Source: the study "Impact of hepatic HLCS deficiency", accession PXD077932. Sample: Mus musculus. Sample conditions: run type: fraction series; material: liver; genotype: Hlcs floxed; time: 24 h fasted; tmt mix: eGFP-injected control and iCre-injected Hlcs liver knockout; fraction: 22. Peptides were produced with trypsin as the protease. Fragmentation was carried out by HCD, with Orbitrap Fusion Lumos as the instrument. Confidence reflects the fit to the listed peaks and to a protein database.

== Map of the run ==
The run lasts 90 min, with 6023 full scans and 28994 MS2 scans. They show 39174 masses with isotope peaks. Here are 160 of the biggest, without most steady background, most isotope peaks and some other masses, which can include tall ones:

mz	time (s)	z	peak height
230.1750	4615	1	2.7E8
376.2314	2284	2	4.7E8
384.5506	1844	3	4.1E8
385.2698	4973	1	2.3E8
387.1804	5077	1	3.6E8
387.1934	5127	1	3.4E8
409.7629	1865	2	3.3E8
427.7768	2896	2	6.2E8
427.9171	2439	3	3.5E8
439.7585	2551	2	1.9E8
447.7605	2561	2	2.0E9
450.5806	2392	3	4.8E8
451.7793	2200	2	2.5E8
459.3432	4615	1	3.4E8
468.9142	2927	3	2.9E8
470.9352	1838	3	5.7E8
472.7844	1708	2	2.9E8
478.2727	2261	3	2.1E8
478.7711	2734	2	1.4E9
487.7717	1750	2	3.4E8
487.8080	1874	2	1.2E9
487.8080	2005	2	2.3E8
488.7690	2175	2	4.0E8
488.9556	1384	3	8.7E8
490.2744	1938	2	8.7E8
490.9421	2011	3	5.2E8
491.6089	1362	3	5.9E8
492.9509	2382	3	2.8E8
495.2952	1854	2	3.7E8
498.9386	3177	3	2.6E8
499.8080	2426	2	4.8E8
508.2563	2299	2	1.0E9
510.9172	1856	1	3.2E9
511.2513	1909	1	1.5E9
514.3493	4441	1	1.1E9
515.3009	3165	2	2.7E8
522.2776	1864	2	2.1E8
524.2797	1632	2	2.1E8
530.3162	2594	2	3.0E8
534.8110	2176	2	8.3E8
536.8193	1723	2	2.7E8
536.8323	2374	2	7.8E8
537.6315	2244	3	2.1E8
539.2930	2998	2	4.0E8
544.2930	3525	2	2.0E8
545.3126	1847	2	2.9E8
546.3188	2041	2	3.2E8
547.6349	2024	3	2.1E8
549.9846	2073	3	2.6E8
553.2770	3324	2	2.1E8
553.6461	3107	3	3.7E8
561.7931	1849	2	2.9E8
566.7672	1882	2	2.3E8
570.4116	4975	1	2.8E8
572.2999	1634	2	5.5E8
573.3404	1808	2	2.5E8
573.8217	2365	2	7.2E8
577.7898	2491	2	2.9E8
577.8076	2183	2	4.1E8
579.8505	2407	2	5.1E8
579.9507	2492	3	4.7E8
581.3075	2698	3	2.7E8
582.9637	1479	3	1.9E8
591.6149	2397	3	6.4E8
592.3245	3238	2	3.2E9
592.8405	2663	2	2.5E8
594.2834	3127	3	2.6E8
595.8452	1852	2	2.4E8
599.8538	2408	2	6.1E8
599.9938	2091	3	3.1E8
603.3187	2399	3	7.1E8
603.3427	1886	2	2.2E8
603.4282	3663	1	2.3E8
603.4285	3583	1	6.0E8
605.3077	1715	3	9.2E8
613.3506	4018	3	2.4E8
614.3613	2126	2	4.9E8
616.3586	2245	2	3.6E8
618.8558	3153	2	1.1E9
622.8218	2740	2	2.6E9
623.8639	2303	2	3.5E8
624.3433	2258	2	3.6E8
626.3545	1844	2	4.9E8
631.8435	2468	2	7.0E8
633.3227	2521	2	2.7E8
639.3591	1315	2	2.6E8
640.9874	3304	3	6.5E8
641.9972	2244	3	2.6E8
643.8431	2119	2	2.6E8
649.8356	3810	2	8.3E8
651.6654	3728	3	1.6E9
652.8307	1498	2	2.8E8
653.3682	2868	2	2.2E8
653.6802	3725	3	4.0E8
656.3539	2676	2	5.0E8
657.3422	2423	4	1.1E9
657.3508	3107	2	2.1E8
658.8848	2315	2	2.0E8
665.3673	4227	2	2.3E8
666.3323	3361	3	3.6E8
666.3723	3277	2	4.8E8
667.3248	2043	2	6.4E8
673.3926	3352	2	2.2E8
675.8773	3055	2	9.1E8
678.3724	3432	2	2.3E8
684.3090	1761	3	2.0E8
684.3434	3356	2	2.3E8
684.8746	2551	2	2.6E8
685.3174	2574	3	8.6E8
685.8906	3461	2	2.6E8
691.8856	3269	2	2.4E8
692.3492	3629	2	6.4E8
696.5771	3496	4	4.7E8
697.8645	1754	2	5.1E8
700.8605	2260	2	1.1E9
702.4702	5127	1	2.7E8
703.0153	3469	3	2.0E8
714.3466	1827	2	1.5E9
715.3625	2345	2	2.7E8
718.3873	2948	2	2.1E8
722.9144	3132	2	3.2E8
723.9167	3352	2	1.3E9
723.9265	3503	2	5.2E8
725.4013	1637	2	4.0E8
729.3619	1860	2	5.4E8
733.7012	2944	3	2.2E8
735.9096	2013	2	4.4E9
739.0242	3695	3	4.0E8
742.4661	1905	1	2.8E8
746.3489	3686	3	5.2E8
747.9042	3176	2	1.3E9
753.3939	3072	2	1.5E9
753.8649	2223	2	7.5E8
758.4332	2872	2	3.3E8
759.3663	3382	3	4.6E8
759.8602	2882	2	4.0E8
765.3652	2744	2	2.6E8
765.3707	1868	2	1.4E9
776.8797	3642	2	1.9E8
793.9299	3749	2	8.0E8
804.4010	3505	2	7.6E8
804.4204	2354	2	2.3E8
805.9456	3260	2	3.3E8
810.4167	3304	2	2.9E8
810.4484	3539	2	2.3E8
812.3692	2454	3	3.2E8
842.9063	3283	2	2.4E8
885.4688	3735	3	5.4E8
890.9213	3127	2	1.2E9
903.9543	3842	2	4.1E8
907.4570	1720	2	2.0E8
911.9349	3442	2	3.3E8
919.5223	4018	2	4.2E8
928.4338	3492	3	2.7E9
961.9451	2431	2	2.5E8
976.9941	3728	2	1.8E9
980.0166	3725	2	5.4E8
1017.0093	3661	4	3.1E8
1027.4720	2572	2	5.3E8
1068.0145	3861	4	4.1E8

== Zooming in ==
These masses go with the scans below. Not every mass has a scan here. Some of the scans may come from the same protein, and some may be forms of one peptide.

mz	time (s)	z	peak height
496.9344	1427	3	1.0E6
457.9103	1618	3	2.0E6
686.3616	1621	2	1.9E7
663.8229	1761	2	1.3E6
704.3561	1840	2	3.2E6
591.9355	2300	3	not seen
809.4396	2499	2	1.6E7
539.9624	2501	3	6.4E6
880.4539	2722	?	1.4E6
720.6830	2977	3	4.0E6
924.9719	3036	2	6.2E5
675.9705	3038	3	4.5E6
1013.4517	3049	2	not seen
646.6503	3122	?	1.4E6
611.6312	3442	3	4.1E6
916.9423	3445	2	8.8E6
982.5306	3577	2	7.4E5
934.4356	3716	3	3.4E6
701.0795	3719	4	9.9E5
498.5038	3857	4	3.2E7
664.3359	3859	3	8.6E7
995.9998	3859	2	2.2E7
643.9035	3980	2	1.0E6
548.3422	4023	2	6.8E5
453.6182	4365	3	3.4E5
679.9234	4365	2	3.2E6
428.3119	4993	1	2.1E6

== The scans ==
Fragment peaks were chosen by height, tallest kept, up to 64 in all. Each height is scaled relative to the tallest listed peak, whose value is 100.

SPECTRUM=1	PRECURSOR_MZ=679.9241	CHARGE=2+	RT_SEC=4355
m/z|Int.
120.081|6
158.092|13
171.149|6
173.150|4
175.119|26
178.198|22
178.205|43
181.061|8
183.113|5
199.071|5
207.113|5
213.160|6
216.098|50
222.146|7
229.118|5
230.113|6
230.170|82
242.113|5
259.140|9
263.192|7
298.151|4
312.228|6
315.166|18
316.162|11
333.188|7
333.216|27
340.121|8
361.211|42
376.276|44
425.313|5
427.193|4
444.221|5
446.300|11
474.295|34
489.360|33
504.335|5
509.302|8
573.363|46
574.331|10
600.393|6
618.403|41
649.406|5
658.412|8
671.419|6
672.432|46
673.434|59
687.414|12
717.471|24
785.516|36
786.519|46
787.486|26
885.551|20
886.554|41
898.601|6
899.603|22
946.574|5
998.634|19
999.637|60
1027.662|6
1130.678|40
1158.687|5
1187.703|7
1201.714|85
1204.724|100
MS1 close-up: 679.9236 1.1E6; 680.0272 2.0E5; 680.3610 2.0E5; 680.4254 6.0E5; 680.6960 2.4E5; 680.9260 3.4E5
Best hit: (+229.16)-MLVVLLQGTR
Confidence: confident
Not ruled out: nothing close
Ion assignments:
y1-NH3 158.092
y1 175.119
intact tag 230.170
y2-NH3 259.140
int LVV 312.228
y3-NH3 316.162
y3 333.188
a1 333.216
b1 361.211
int LVVL 425.313
y4-NH3 444.221
a2 446.300
b2 474.295
b3 573.363
y5 574.331
b4 672.432
y6 687.414
b5 785.516
y8 885.551
b6 898.601
y9 998.634

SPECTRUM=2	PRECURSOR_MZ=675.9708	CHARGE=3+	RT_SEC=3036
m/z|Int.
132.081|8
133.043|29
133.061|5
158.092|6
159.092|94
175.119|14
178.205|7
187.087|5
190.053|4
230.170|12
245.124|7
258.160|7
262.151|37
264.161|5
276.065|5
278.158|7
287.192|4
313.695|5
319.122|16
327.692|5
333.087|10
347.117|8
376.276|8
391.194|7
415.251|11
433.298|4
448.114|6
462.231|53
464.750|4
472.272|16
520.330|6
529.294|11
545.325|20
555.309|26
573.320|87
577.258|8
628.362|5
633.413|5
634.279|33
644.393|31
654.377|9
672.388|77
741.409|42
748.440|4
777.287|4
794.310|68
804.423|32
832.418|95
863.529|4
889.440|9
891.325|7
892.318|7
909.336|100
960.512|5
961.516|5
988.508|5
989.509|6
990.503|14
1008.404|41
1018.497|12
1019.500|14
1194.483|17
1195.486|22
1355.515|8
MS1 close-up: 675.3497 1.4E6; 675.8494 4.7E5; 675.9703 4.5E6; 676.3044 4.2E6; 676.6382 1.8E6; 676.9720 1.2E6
Best hit: (+229.16)-GQGTVC(+57.02)WVDC(+57.02)GDAESR
Confidence: confident
Not ruled out: nothing close
Ion assignments:
imm. C(cam) 133.043
y1-NH3 158.092
imm. W 159.092
y1 175.119
intact tag 230.170
y2-NH3 245.124
y2 262.151
int DC(+57.02) 276.065
b1 287.192
int C(+57.02)W-CO 319.122
int DC(+57.02)G 333.087
int C(+57.02)W 347.117
y3 391.194
b2 415.251
int DC(+57.02)GD 448.114
y4 462.231
b3 472.272
a4 545.325
b4-H2O 555.309
b4 573.320
y5 577.258
y6 634.279
a5 644.393
b5-H2O 654.377
b5 672.388
y7-NH3 777.287
y7 794.310
a6 804.423
b6 832.418
y8-H2O 891.325
y8-NH3 892.318
y8 909.336
a7 990.503
y9 1008.404
b7 1018.497
b7 M+1 1019.500
y10 1194.483
y10 M+1 1195.486

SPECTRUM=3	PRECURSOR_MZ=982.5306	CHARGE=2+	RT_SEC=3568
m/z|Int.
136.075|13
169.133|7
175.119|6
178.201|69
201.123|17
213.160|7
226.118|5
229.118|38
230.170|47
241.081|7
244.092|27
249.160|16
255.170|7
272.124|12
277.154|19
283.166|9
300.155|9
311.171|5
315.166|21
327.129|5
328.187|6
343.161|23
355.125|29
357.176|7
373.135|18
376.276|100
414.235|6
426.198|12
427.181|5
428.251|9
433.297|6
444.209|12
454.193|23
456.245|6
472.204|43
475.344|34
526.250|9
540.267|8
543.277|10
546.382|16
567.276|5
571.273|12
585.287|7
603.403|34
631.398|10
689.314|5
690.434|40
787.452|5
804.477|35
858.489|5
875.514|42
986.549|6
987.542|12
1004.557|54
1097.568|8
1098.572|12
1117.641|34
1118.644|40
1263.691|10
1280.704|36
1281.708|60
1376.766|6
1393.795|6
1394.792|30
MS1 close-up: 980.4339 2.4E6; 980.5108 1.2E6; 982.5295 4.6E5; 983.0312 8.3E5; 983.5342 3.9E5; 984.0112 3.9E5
Best hit: VEAGDVIYIEANSGAVK(+229.16)
Confidence: confident
Not ruled out: nothing close
Ion assignments:
imm. Y 136.075
a2 201.123
int VI 213.160
b2 229.118
intact tag 230.170
int AGD 244.092
int IY-CO 249.160
int GDV 272.124
int IY 277.154
b3 300.155
int SGAV 315.166
int DVI 328.187
int AGDV 343.161
b4 357.176
int EAGD 373.135
y1 376.276
a5 444.209
b5-H2O 454.193
b5 472.204
y2 475.344
a6 543.277
y3 546.382
b6 571.273
y4 603.403
y5 690.434
y6-NH3 787.452
y6 804.477
y7-NH3 858.489
y7 875.514
y8-H2O 986.549
y8 1004.557
y9 1117.641
y9 M+1 1118.644
y10 1280.704
y11-NH3 1376.766
y11 1393.795

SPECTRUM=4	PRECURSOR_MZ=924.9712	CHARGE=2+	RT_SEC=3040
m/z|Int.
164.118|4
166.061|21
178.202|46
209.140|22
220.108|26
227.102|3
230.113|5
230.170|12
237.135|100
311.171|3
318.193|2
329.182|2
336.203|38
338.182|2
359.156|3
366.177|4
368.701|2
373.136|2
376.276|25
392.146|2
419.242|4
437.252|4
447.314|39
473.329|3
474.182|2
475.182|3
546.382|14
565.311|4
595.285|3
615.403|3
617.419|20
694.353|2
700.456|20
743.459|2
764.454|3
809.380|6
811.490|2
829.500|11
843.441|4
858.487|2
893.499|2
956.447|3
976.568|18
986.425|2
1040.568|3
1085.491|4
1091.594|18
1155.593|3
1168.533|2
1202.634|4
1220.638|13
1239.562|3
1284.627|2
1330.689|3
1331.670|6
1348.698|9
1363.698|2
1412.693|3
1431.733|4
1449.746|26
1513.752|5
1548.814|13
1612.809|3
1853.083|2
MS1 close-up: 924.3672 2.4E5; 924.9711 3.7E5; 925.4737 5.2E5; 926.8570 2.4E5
Best hit: VHVTQEDFEM(+15.99)AVAK(+229.16)
Confidence: confident
Not ruled out: nothing close
Ion assignments:
a2 209.140
int TQ 230.113
intact tag 230.170
b2 237.135
int VTQ-H2O 311.171
b3-H2O 318.193
int VTQ 329.182
b3 336.203
int HVT 338.182
int TQE 359.156
int QED 373.136
y1 376.276
int EDF 392.146
b4-H2O 419.242
b4 437.252
y2 447.314
int TQED 474.182
y3 546.382
b5 565.311
y4 617.419
b6 694.353
y5-CH4SO 700.456
y5 764.454
b7 809.380
y6-CH4SO 829.500
y6 893.499
b8 956.447
y7-CH4SO 976.568
y7 1040.568
b9 1085.491
y8-CH4SO 1091.594
y8 1155.593
b10-CH4SO 1168.533
y9-CH4SO 1220.638
b11-CH4SO 1239.562
y9 1284.627
y10-CH4SO 1348.698
y10 1412.693
y11-CH4SO 1449.746
y11 1513.752
y12-CH4SO 1548.814
y12 1612.809

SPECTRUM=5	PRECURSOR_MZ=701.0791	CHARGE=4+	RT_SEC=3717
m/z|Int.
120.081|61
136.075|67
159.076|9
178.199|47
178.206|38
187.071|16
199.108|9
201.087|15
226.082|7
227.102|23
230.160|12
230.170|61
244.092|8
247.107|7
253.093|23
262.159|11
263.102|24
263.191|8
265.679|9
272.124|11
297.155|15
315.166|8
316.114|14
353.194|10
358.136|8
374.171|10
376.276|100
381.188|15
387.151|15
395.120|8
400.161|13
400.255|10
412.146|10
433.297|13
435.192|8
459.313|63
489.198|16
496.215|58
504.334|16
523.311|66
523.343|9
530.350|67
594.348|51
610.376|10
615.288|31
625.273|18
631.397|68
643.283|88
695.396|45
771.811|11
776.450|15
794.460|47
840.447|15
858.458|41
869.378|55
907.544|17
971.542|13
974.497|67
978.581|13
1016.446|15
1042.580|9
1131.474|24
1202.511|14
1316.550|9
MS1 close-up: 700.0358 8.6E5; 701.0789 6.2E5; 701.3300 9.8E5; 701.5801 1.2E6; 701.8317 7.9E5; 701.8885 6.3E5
Best hit: GSVHDFPEFDANQDAEALYTAM(+15.99)K(+229.16)
Confidence: confident
Not ruled out: nothing close
Ion assignments:
imm. F 120.081
imm. Y 136.075
int DA-CO 159.076
int DA 187.071
int PE-CO 199.108
int AE 201.087
int PE 227.102
y2-CH4SO^2 230.160
intact tag 230.170
int QD 244.092
int HD 253.093
y2^2 262.159
int DF 263.102
int AEA 272.124
int DAE 316.114
a4 353.194
int NQD 358.136
int FPE 374.171
y1 376.276
b4 381.188
int DAEA 387.151
int HDF 400.161
b8^2 435.192
y2-CH4SO 459.313
int DFPE 489.198
b5 496.215
y2 523.311
y3-CH4SO 530.350
y3 594.348
a6 615.288
b6-H2O 625.273
y4-CH4SO 631.397
b6 643.283
y4 695.396
b14-NH3^2 771.811
y5-CH4SO 794.460
y5-H2O 840.447
y5 858.458
b8 869.378
y6-CH4SO 907.544
y6 971.542
y7-CH4SO 978.581
b9 1016.446
y7 1042.580
b10 1131.474
b11 1202.511
b12 1316.550

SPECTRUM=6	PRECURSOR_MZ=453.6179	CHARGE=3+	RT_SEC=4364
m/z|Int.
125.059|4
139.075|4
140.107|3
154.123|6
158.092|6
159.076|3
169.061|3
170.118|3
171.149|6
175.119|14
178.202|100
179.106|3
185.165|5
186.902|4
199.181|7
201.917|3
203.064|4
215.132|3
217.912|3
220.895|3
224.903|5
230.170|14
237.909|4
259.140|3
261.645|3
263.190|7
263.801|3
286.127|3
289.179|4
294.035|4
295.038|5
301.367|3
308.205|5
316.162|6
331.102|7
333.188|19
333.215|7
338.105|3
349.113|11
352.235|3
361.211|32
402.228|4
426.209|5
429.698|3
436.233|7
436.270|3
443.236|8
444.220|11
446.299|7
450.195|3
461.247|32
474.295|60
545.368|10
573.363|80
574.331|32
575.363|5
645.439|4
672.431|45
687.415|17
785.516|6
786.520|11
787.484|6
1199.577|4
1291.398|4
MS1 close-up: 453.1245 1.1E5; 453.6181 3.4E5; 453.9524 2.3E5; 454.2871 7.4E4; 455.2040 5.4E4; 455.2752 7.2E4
Same neutral mass as scan 1, at another charge and at about the same time. The peaks in common include that scan's b2, b3, b4, b5, y1, y3, y5 and y6.
Best hit: (+229.16)-MLVVLLQGTR
Confidence: confident
Not ruled out: nothing close
Ion assignments:
y1-NH3 158.092
int GT 159.076
y1 175.119
intact tag 230.170
y2-NH3 259.140
y3-NH3 316.162
y3 333.188
a1 333.215
b1 361.211
y4-H2O 443.236
y4-NH3 444.220
a2 446.299
y4 461.247
b2 474.295
a3 545.368
b3 573.363
y5 574.331
b4 672.431
y6 687.415
b5 785.516

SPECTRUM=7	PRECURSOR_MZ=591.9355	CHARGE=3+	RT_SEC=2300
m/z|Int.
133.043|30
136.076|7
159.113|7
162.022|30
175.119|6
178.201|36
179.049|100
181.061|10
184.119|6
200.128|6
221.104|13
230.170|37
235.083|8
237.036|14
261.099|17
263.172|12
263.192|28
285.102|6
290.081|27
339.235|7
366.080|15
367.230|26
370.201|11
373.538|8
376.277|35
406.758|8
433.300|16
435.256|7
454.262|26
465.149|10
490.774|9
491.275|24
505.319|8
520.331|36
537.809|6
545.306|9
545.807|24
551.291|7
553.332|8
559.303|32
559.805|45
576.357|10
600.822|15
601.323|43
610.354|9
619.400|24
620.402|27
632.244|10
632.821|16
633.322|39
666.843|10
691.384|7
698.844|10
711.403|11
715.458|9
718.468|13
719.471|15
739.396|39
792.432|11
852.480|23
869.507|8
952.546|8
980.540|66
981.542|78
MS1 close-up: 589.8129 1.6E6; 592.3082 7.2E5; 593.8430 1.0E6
Best hit: (+229.16)-HSVGELQHM(+15.99)MAEC(+57.02)
Confidence: fairly confident
Not ruled out: nothing close
Ion assignments:
imm. C(cam) 133.043
y1 179.049
b1^2 184.119
intact tag 230.170
y2-H2O 290.081
a1 339.235
b1 367.230
b5^2 370.201
b2 454.262
b7^2 490.774
b3 553.332
b8^2 559.303
b8^2 M+1 559.805
b4 610.354
b9^2 632.821
a5 711.403
b5 739.396
b6 852.480
a7 952.546
b7 980.540
b7 M+1 981.542

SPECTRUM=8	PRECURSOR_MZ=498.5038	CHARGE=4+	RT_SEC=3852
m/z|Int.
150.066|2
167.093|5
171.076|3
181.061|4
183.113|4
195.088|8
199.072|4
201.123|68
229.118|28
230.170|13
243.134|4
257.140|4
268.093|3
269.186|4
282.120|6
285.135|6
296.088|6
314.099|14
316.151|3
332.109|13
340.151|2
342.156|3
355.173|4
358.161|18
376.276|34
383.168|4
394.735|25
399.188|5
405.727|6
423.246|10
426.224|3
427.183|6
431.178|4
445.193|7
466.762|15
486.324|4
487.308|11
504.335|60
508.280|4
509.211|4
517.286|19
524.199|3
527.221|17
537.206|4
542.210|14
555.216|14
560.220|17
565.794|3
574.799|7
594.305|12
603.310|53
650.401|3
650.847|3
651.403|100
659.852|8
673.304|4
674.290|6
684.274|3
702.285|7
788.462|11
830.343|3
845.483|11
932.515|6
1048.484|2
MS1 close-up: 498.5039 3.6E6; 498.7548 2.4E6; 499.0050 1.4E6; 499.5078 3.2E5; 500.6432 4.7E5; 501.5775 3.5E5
Best hit: DLESDIIGDTSGHFQK(+229.16)
Confidence: confident
Not ruled out: nothing close
Ion assignments:
int GH-CO 167.093
int GH 195.088
a2 201.123
b2 229.118
intact tag 230.170
int LE 243.134
int HF-CO 257.140
int SGH 282.120
int HF 285.135
int ESD-H2O 314.099
int SDI 316.151
int ESD 332.109
b3-H2O 340.151
int GHF 342.156
b3 358.161
y1 376.276
int TSGH 383.168
y4^2 394.735
y5^2 423.246
b4-H2O 427.183
b4 445.193
y6^2 466.762
y2-H2O 486.324
y2-NH3 487.308
y2 504.335
y7-H2O^2 508.280
y7^2 517.286
b5-H2O 542.210
b5 560.220
y8-H2O^2 565.794
y8^2 574.799
y9-H2O^2 594.305
y9^2 603.310
y10-H2O^2 650.847
y3 651.403
y10^2 659.852
b6 673.304
y4 788.462
y5 845.483
y6 932.515

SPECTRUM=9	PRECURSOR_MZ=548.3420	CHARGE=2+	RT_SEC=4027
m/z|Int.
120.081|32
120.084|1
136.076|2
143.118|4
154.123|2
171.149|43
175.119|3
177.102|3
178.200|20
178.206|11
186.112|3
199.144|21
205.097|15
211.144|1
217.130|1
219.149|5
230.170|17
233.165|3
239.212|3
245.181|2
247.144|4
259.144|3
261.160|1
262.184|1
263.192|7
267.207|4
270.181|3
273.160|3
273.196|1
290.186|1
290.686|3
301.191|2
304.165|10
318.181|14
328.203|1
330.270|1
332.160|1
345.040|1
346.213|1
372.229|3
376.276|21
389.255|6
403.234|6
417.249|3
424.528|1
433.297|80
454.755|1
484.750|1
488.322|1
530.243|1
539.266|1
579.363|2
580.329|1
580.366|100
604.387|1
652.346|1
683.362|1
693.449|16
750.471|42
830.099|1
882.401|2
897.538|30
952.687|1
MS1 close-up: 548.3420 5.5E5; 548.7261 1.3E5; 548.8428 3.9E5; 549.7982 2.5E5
Best hit: VVFGLFGK(+229.16)
Confidence: confident
Not ruled out: nothing close
Ion assignments:
imm. F 120.081
a2 171.149
int FG-CO 177.102
b2 199.144
int FG 205.097
int VF-CO 219.149
intact tag 230.170
int LF-CO 233.165
int VF 247.144
int LF 261.160
int VFG 304.165
int FGL 318.181
b3-H2O 328.203
b3 346.213
y1 376.276
b4 403.234
int VFGL 417.249
y2 433.297
y3 580.366
y4 693.449
y5 750.471
y6 897.538

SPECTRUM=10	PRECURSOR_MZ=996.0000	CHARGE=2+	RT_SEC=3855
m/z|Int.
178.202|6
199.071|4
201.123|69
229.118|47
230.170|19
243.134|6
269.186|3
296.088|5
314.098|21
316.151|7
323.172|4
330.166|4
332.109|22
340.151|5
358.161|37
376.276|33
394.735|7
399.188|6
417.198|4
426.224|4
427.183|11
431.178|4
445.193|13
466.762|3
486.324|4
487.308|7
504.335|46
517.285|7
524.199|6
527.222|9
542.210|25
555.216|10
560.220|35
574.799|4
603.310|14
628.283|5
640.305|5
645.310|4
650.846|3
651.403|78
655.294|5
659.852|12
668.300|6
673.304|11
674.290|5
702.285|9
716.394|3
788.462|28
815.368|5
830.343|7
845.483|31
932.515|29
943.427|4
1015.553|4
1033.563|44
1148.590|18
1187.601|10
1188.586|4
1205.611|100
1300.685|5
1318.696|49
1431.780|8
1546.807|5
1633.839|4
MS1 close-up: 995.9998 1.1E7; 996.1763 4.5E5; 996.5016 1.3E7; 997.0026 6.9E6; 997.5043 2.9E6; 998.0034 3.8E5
Same neutral mass as scan 8, at another charge and at about the same time. Shared peaks include that scan's y2, y3, y4, y5, y6, y8^2, y9^2 and y10^2.
Best hit: DLESDIIGDTSGHFQK(+229.16)
Confidence: confident
Not ruled out: nothing close
Ion assignments:
a2 201.123
b2 229.118
intact tag 230.170
int LE 243.134
int ESD-H2O 314.098
int SDI 316.151
a3 330.166
int ESD 332.109
b3-H2O 340.151
b3 358.161
y1 376.276
a4 417.198
b4-H2O 427.183
b4 445.193
y2-H2O 486.324
y2-NH3 487.308
y2 504.335
b5-H2O 542.210
b5 560.220
y8^2 574.799
y9^2 603.310
a6 645.310
y10-H2O^2 650.846
y3 651.403
b6-H2O 655.294
y10^2 659.852
b6 673.304
y11^2 716.394
y4 788.462
y5 845.483
y6 932.515
y7-H2O 1015.553
y7 1033.563
y8 1148.590
y9-H2O 1187.601
y9-NH3 1188.586
y9 1205.611
y10-H2O 1300.685
y10 1318.696
y11 1431.780
y12 1546.807
y13 1633.839

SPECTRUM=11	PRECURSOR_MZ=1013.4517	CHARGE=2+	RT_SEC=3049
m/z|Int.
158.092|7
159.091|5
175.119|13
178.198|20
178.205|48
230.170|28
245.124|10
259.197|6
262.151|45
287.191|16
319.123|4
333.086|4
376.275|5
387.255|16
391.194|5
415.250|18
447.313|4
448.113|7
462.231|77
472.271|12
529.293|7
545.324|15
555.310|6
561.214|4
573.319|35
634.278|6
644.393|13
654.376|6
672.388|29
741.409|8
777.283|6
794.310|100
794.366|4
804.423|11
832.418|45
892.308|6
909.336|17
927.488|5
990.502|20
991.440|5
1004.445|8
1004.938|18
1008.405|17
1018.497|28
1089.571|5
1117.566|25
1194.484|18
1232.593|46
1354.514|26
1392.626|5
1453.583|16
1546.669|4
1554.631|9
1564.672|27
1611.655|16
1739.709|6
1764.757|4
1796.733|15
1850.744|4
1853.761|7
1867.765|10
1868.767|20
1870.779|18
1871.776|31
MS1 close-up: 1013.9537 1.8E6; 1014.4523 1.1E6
Same neutral mass as scan 2, in a different charge state and at about the same time. Shared peaks include scan 2's y2, y3, y4, y6, y7, y8, y9 and y10.
Best hit: (+229.16)-GQGTVC(+57.02)WVDC(+57.02)GDAESR
Confidence: confident
Not ruled out: nothing close
Ion assignments:
y1-NH3 158.092
imm. W 159.091
y1 175.119
intact tag 230.170
y2-NH3 245.124
a1 259.197
y2 262.151
b1 287.191
int DC(+57.02)G 333.086
a2 387.255
y3 391.194
b2 415.250
int DC(+57.02)GD 448.113
y4 462.231
b3 472.271
a4 545.324
b4-H2O 555.310
int C(+57.02)WVD 561.214
b4 573.319
y6 634.278
a5 644.393
b5-H2O 654.376
b5 672.388
y7-NH3 777.283
y7 794.310
a6 804.423
b6 832.418
y8-NH3 892.308
y8 909.336
a7 990.502
p-H2O^2 1004.445
p-NH3^2 1004.938
y9 1008.405
b7 1018.497
a8 1089.571
b8 1117.566
y10 1194.484
b9 1232.593
y11 1354.514
b10 1392.626
y12 1453.583
b12-H2O 1546.669
y13 1554.631
b12 1564.672
y14 1611.655
y15 1739.709
b14 1764.757

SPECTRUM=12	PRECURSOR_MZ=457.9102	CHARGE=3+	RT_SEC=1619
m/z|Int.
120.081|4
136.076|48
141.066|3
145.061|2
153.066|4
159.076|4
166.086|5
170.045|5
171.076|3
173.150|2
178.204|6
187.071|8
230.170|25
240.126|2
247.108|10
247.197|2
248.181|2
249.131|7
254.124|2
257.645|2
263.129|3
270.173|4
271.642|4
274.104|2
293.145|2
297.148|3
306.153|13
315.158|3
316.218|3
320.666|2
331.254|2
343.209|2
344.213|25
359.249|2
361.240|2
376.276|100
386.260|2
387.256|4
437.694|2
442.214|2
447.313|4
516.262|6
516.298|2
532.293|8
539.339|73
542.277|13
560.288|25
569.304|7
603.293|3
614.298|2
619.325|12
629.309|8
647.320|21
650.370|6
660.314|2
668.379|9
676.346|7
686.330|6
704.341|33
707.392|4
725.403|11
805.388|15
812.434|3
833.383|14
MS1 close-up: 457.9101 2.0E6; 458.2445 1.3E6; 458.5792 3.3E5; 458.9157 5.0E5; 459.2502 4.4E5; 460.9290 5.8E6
Best hit: (+229.16)-NDTSGEYK(+229.16)
Confidence: confident
Not ruled out: nothing close
Ion assignments:
imm. Y 136.076
int SG 145.061
int GE-CO 159.076
int GE 187.071
intact tag 230.170
y2^2 270.173
int SGE 274.104
a1 316.218
b1 344.213
y1-NH3 359.249
y1 376.276
b2-NH3 442.214
a3 532.293
y2 539.339
b3-H2O 542.277
b3 560.288
a4 619.325
b4-H2O 629.309
b4 647.320
y3-H2O 650.370
y3 668.379
a5 676.346
b5-H2O 686.330
b5 704.341
y4-H2O 707.392
y4 725.403
a6 805.388
y5 812.434
b6 833.383

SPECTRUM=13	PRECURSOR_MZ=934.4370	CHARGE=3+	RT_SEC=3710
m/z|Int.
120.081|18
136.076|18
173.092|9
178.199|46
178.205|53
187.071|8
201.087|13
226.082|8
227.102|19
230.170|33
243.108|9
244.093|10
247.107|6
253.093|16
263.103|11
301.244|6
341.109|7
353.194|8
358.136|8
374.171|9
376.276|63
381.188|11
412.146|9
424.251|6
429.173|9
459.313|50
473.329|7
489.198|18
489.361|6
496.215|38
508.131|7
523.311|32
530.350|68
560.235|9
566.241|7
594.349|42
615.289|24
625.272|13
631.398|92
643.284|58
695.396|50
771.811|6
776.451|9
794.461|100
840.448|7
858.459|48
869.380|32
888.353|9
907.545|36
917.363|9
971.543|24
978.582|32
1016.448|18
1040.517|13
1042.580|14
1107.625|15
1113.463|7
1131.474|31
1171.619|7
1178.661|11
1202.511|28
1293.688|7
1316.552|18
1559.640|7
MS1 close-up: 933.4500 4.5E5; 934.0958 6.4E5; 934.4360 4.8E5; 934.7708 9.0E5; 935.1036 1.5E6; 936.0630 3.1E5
Same neutral mass as scan 5, in a different charge state and at about the same time. The peaks in common include that scan's b12, y1, y2, y3, y4, y5, y6 and y7.
Best hit: GSVHDFPEFDANQDAEALYTAM(+15.99)K(+229.16)
Confidence: confident
Not ruled out: nothing close
Ion assignments:
imm. F 120.081
imm. Y 136.076
int TA 173.092
int DA 187.071
int AE 201.087
int PE 227.102
intact tag 230.170
int NQ 243.108
int QD 244.093
int HD 253.093
int DF 263.103
a4 353.194
int NQD 358.136
int FPE 374.171
y1 376.276
b4 381.188
int DANQ 429.173
y2-CH4SO 459.313
int DFPE 489.198
b5 496.215
y2 523.311
y3-CH4SO 530.350
int PEFDA 560.235
b10^2 566.241
y3 594.349
a6 615.289
b6-H2O 625.272
y4-CH4SO 631.398
b6 643.284
y4 695.396
b14-NH3^2 771.811
y5-CH4SO 794.461
y5-H2O 840.448
y5 858.459
b8 869.380
y6-CH4SO 907.545
y6 971.543
y7-CH4SO 978.582
b9 1016.448
y7 1042.580
y8-CH4SO 1107.625
b10-H2O 1113.463
b10 1131.474
y8 1171.619
y9-CH4SO 1178.661
b11 1202.511
y10-CH4SO 1293.688
b12 1316.552
b14 1559.640

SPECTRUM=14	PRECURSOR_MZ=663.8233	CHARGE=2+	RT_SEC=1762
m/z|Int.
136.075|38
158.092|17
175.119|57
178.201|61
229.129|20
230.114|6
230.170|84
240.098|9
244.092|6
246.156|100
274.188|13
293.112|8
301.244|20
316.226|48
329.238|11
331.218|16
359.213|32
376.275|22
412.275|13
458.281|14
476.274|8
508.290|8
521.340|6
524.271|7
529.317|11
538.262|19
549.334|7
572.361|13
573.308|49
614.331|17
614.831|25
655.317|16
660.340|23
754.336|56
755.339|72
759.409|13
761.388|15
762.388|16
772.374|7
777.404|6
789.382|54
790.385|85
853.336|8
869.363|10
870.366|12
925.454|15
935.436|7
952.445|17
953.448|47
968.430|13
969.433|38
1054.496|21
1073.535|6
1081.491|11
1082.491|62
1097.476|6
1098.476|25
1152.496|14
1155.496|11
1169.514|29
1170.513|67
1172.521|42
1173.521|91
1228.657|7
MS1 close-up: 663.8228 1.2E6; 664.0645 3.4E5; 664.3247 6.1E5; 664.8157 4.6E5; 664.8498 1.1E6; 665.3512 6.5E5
Best hit: (+229.16)-EVDSEYEAR
Confidence: confident
Not ruled out: nothing close
Ion assignments:
imm. Y 136.075
y1-NH3 158.092
y1 175.119
y2-NH3 229.129
intact tag 230.170
y2 246.156
a1 331.218
b1 359.213
b2 458.281
y4 538.262
b3 573.308
b4 660.340
y6 754.336
a5 761.388
b5 789.382
y7 869.363
b6 952.445
y8 968.430
b7 1081.491

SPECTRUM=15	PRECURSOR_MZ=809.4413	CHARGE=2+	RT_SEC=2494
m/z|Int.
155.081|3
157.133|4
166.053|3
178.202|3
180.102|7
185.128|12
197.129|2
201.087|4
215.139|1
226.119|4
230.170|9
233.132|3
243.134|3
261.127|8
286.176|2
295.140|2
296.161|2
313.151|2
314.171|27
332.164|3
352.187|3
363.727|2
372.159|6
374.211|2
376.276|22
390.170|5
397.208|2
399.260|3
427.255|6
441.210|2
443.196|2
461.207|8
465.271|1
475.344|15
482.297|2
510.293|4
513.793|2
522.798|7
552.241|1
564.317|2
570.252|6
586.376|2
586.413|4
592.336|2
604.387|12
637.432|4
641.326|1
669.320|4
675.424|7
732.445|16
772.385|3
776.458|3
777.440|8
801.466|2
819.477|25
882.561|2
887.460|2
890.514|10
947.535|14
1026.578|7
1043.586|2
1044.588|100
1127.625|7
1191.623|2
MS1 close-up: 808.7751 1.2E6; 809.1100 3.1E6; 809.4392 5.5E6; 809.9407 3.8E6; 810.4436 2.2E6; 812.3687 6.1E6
Best hit: IAELM(+15.99)PGASGAEVK(+229.16)
Confidence: confident
Not ruled out: nothing close
Ion assignments:
int PG 155.081
a2 157.133
b2 185.128
int AE 201.087
int EL-CO 215.139
int PGA 226.119
intact tag 230.170
int LM(+15.99)-CO 233.132
int EL 243.134
int LM(+15.99) 261.127
a3 286.176
b3-H2O 296.161
int PGAS 313.151
b3 314.171
int ELM(+15.99)-H2O 372.159
y1 376.276
int ELM(+15.99) 390.170
a4 399.260
b4 427.255
int PGASGA 441.210
int AELM(+15.99) 461.207
y8-H2O^2 465.271
y2 475.344
b5-CH4SO 510.293
y9-H2O^2 513.793
y9^2 522.798
y3-H2O 586.376
y3 604.387
y4 675.424
y5 732.445
p-CH4SO^2 777.440
y6-H2O 801.466
y6 819.477
y7 890.514
y8 947.535
y9-H2O 1026.578
y9 1044.588
y10-CH4SO 1127.625
y10 1191.623

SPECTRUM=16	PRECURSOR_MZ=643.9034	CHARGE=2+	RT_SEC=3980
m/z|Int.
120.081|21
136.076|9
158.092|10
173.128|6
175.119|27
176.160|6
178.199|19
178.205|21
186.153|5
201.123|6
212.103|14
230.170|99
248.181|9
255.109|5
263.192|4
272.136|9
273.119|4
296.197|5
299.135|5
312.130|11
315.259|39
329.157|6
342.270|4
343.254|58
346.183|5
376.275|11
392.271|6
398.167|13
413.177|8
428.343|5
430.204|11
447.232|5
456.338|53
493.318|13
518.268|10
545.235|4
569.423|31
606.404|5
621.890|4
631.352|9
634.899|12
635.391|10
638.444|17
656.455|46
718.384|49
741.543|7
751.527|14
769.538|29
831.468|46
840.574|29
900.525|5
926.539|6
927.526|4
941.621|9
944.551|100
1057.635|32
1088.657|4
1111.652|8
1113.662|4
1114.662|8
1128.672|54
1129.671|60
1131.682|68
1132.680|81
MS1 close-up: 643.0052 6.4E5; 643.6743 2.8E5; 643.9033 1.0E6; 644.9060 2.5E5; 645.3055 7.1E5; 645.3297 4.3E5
Best hit: (+229.16)-ILISLATGNR
Confidence: confident
Not ruled out: nothing close
Ion assignments:
y1-NH3 158.092
int IS-CO 173.128
y1 175.119
int IS 201.123
intact tag 230.170
int TGN-H2O 255.109
y2-NH3 272.136
int TGN 273.119
a1 315.259
y3-NH3 329.157
b1 343.254
y3 346.183
a2 428.343
y4-NH3 430.204
y4 447.232
b2 456.338
y5 518.268
b3 569.423
y6 631.352
p-H2O^2 634.899
p-NH3^2 635.391
b4-H2O 638.444
b4 656.455
y7 718.384
a5 741.543
b5-H2O 751.527
b5 769.538
y8 831.468
b6 840.574
y9-H2O 926.539
y9-NH3 927.526
b7 941.621
y9 944.551

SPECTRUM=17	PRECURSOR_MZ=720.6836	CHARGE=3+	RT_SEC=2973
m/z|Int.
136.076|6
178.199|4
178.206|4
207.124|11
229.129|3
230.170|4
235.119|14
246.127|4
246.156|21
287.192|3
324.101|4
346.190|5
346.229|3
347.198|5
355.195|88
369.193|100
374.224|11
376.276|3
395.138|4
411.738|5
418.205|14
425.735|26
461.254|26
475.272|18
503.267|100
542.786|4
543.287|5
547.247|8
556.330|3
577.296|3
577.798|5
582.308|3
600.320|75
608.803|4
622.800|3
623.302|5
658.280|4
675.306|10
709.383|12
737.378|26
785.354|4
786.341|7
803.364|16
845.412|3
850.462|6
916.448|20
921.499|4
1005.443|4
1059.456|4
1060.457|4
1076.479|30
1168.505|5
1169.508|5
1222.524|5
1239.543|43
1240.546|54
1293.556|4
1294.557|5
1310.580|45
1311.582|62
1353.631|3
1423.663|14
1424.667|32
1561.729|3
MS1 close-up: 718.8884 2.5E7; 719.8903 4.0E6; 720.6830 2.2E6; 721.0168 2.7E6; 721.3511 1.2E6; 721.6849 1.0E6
Best hit: (+229.16)-GSEPHLAYC(+57.02)LQQEGDRA
Confidence: confident
Not ruled out: nothing close
Ion assignments:
imm. Y 136.076
int PH-CO 207.124
y2-NH3 229.129
intact tag 230.170
int PH 235.119
y2 246.156
b1 287.192
int YC(+57.02) 324.101
a2 346.229
b5^2 369.193
b2 374.224
int AYC(+57.02) 395.138
y4 418.205
b6^2 425.735
b7^2 461.254
a3 475.272
b3 503.267
b8^2 542.786
b8^2 M+1 543.287
y5 547.247
b4-H2O 582.308
b4 600.320
b9^2 622.800
b9^2 M+1 623.302
y6-NH3 658.280
y6 675.306
a5 709.383
b5 737.378
y7-H2O 785.354
y7-NH3 786.341
y7 803.364
b6 850.462
y8 916.448
b7 921.499
y9-NH3 1059.456
y9-NH3 M+1 1060.457
y9 1076.479
y10-NH3 1222.524
y10 1239.543
y10 M+1 1240.546
y11-NH3 1293.556
y11-NH3 M+1 1294.557
y11 1310.580
y11 M+1 1311.582
y12 1423.663

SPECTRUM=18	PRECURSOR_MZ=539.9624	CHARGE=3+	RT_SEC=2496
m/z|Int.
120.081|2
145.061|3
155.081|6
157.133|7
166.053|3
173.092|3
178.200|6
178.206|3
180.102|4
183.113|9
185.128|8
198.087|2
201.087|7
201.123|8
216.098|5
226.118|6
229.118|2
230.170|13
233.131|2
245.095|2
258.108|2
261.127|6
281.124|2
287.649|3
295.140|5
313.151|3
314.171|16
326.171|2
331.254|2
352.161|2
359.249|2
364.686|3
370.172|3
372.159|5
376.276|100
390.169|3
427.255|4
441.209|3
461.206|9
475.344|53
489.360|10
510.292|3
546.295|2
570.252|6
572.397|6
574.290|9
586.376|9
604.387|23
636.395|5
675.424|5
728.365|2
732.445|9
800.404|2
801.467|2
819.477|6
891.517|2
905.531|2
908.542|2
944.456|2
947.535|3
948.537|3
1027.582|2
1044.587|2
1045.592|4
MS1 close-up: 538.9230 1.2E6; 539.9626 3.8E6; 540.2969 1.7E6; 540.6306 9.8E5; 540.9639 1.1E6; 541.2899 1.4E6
Same neutral mass as scan 15, at another charge and at about the same time. Recurring here: scan 15's y1, y2, y3, y4, y5, y6, y8 and y9.
Best hit: IAELM(+15.99)PGASGAEVK(+229.16)
Confidence: confident
Not ruled out: nothing close
Ion assignments:
int SG 145.061
int PG 155.081
a2 157.133
int AE-CO 173.092
b2 185.128
int GAS-H2O 198.087
int AE 201.087
int EV-CO 201.123
int GAS 216.098
int PGA 226.118
int EV 229.118
intact tag 230.170
int LM(+15.99)-CO 233.131
int M(+15.99)P 245.095
int GAE 258.108
int LM(+15.99) 261.127
int PGAS 313.151
b3 314.171
y1-NH3 359.249
int PGASG 370.172
int ELM(+15.99)-H2O 372.159
y1 376.276
int ELM(+15.99) 390.169
b4 427.255
int PGASGA 441.209
int AELM(+15.99) 461.206
y2 475.344
b5-CH4SO 510.292
a5 546.295
b5 574.290
y3-H2O 586.376
y3 604.387
y4 675.424
b7 728.365
y5 732.445
y6-H2O 801.467
y6 819.477
y8 947.535
y8 M+1 948.537
y9 1044.587

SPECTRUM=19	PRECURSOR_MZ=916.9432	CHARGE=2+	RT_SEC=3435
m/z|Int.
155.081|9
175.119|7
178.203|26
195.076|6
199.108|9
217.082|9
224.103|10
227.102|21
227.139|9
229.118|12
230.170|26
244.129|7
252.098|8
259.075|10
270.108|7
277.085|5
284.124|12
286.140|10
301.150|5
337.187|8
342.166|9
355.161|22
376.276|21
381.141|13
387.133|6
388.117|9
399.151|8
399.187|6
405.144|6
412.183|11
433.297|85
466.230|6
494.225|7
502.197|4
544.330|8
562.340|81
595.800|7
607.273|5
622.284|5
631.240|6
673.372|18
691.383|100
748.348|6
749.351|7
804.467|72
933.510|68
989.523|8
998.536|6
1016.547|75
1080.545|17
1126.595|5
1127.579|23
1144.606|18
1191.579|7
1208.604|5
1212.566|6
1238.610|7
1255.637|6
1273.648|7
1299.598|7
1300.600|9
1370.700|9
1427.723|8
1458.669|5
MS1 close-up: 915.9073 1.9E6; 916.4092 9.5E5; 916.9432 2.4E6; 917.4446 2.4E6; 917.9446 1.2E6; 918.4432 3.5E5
Best hit: (+42.01)-ALDGPEQM(+15.99)ELEEGK(+229.16)
Confidence: confident
Not ruled out: nothing close
Ion assignments:
int GP 155.081
int PE-CO 199.108
int PE 227.102
b2 227.139
int LD 229.118
intact tag 230.170
int M(+15.99)E-H2O 259.075
int DGP 270.108
int M(+15.99)E 277.085
int GPE 284.124
int LDG 286.140
b3 342.166
int PEQ 355.161
y1 376.276
int EQM(+15.99)-H2O 387.133
int DGPE 399.151
b4 399.187
int EQM(+15.99) 405.144
int GPEQ 412.183
y2 433.297
int PEQM(+15.99) 502.197
y3-H2O 544.330
y3 562.340
y8-H2O^2 595.800
b6-H2O 607.273
int PEQM(+15.99)E 631.240
y4-H2O 673.372
y4 691.383
y5 804.467
y6 933.510
y7-CH4SO 1016.547
y7 1080.545
y8-CH4SO 1144.606
y8-NH3 1191.579
y8 1208.604
y9-CH4SO 1273.648
y10-CH4SO 1370.700
y11-CH4SO 1427.723

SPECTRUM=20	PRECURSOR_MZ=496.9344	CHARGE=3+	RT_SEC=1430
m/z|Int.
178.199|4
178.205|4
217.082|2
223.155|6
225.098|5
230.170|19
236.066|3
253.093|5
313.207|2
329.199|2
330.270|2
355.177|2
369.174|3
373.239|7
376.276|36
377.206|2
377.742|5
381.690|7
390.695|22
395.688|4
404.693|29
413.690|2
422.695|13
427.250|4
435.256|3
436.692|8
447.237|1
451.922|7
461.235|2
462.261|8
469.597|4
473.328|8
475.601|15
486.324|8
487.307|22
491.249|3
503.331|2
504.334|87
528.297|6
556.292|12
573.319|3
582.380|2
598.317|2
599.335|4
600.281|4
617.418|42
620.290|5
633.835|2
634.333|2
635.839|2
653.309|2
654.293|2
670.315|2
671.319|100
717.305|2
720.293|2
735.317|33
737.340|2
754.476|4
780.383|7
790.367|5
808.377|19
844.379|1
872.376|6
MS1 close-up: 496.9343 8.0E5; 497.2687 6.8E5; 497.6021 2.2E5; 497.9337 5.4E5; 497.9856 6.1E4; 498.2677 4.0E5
Best hit: (+229.16)-M(+15.99)NEDHIQK(+229.16)
Confidence: confident
Not ruled out: nothing close
Ion assignments:
int DH-CO 225.098
intact tag 230.170
int DH 253.093
y1 376.276
b1 377.206
y4^2 377.742
b2-CH4SO 427.250
y5^2 435.256
b5^2 436.692
p-CH4SO^3 475.601
y2-H2O 486.324
y2-NH3 487.307
b2 491.249
y2 504.334
b3-CH4SO 556.292
y3 617.418
b3 620.290
b4-CH4SO 671.319
b4-H2O 717.305
b4 735.317
y4 754.476
b5-CH4SO 808.377
a5 844.379
b5 872.376

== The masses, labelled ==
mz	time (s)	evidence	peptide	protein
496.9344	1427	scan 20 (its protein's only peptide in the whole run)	(+229.16)-M(+15.99)NEDHIQK(+229.16)	Riok3 (rests on one peptide)
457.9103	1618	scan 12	(+229.16)-NDTSGEYK(+229.16)	Anxa6
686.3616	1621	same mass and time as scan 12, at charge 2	(+229.16)-NDTSGEYK(+229.16)	Anxa6
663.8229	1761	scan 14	(+229.16)-EVDSEYEAR	Arfgap2
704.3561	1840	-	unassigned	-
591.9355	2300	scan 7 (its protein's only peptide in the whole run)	(+229.16)-HSVGELQHM(+15.99)MAEC(+57.02)	Cpt2 (rests on one peptide)
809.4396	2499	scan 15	IAELM(+15.99)PGASGAEVK(+229.16)	Psmc5
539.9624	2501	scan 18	IAELM(+15.99)PGASGAEVK(+229.16)	Psmc5
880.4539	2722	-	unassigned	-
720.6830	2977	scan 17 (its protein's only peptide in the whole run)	(+229.16)-GSEPHLAYC(+57.02)LQQEGDRA	Smpd2 (rests on one peptide)
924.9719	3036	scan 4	VHVTQEDFEM(+15.99)AVAK(+229.16)	Psmc5
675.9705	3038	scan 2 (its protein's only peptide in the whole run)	(+229.16)-GQGTVC(+57.02)WVDC(+57.02)GDAESR	Pdia5 (rests on one peptide)
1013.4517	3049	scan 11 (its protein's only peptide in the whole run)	(+229.16)-GQGTVC(+57.02)WVDC(+57.02)GDAESR	Pdia5 (rests on one peptide)
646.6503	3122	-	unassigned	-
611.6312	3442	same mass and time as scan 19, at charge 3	(+42.01)-ALDGPEQM(+15.99)ELEEGK(+229.16)	Psmc5
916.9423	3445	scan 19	(+42.01)-ALDGPEQM(+15.99)ELEEGK(+229.16)	Psmc5
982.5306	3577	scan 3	VEAGDVIYIEANSGAVK(+229.16)	Ruvbl1
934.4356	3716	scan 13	GSVHDFPEFDANQDAEALYTAM(+15.99)K(+229.16)	Anxa6
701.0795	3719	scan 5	GSVHDFPEFDANQDAEALYTAM(+15.99)K(+229.16)	Anxa6
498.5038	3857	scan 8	DLESDIIGDTSGHFQK(+229.16)	Anxa6
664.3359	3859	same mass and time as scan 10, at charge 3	DLESDIIGDTSGHFQK(+229.16)	Anxa6
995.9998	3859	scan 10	DLESDIIGDTSGHFQK(+229.16)	Anxa6
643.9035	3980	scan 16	(+229.16)-ILISLATGNR	Anxa6
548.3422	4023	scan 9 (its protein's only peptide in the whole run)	VVFGLFGK(+229.16)	Ppib (rests on one peptide)
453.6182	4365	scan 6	(+229.16)-MLVVLLQGTR	Anxa6
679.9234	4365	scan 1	(+229.16)-MLVVLLQGTR	Anxa6
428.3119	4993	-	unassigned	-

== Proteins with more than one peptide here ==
- Scans 1, 5, 6, 8, 10, 12, 13 and 16: 5 peptides of Annexin A6 (Anxa6, P14824). These scans cover residues 12-34, 141-166, 307-314 and 500-509 of its 673 residues.
- Scans 4, 15, 18 and 19: 3 peptides of 26S proteasome regulatory subunit 8 (Psmc5, P62196). These scans cover residues 2-15, 347-360 and 376-389 of its 406 residues.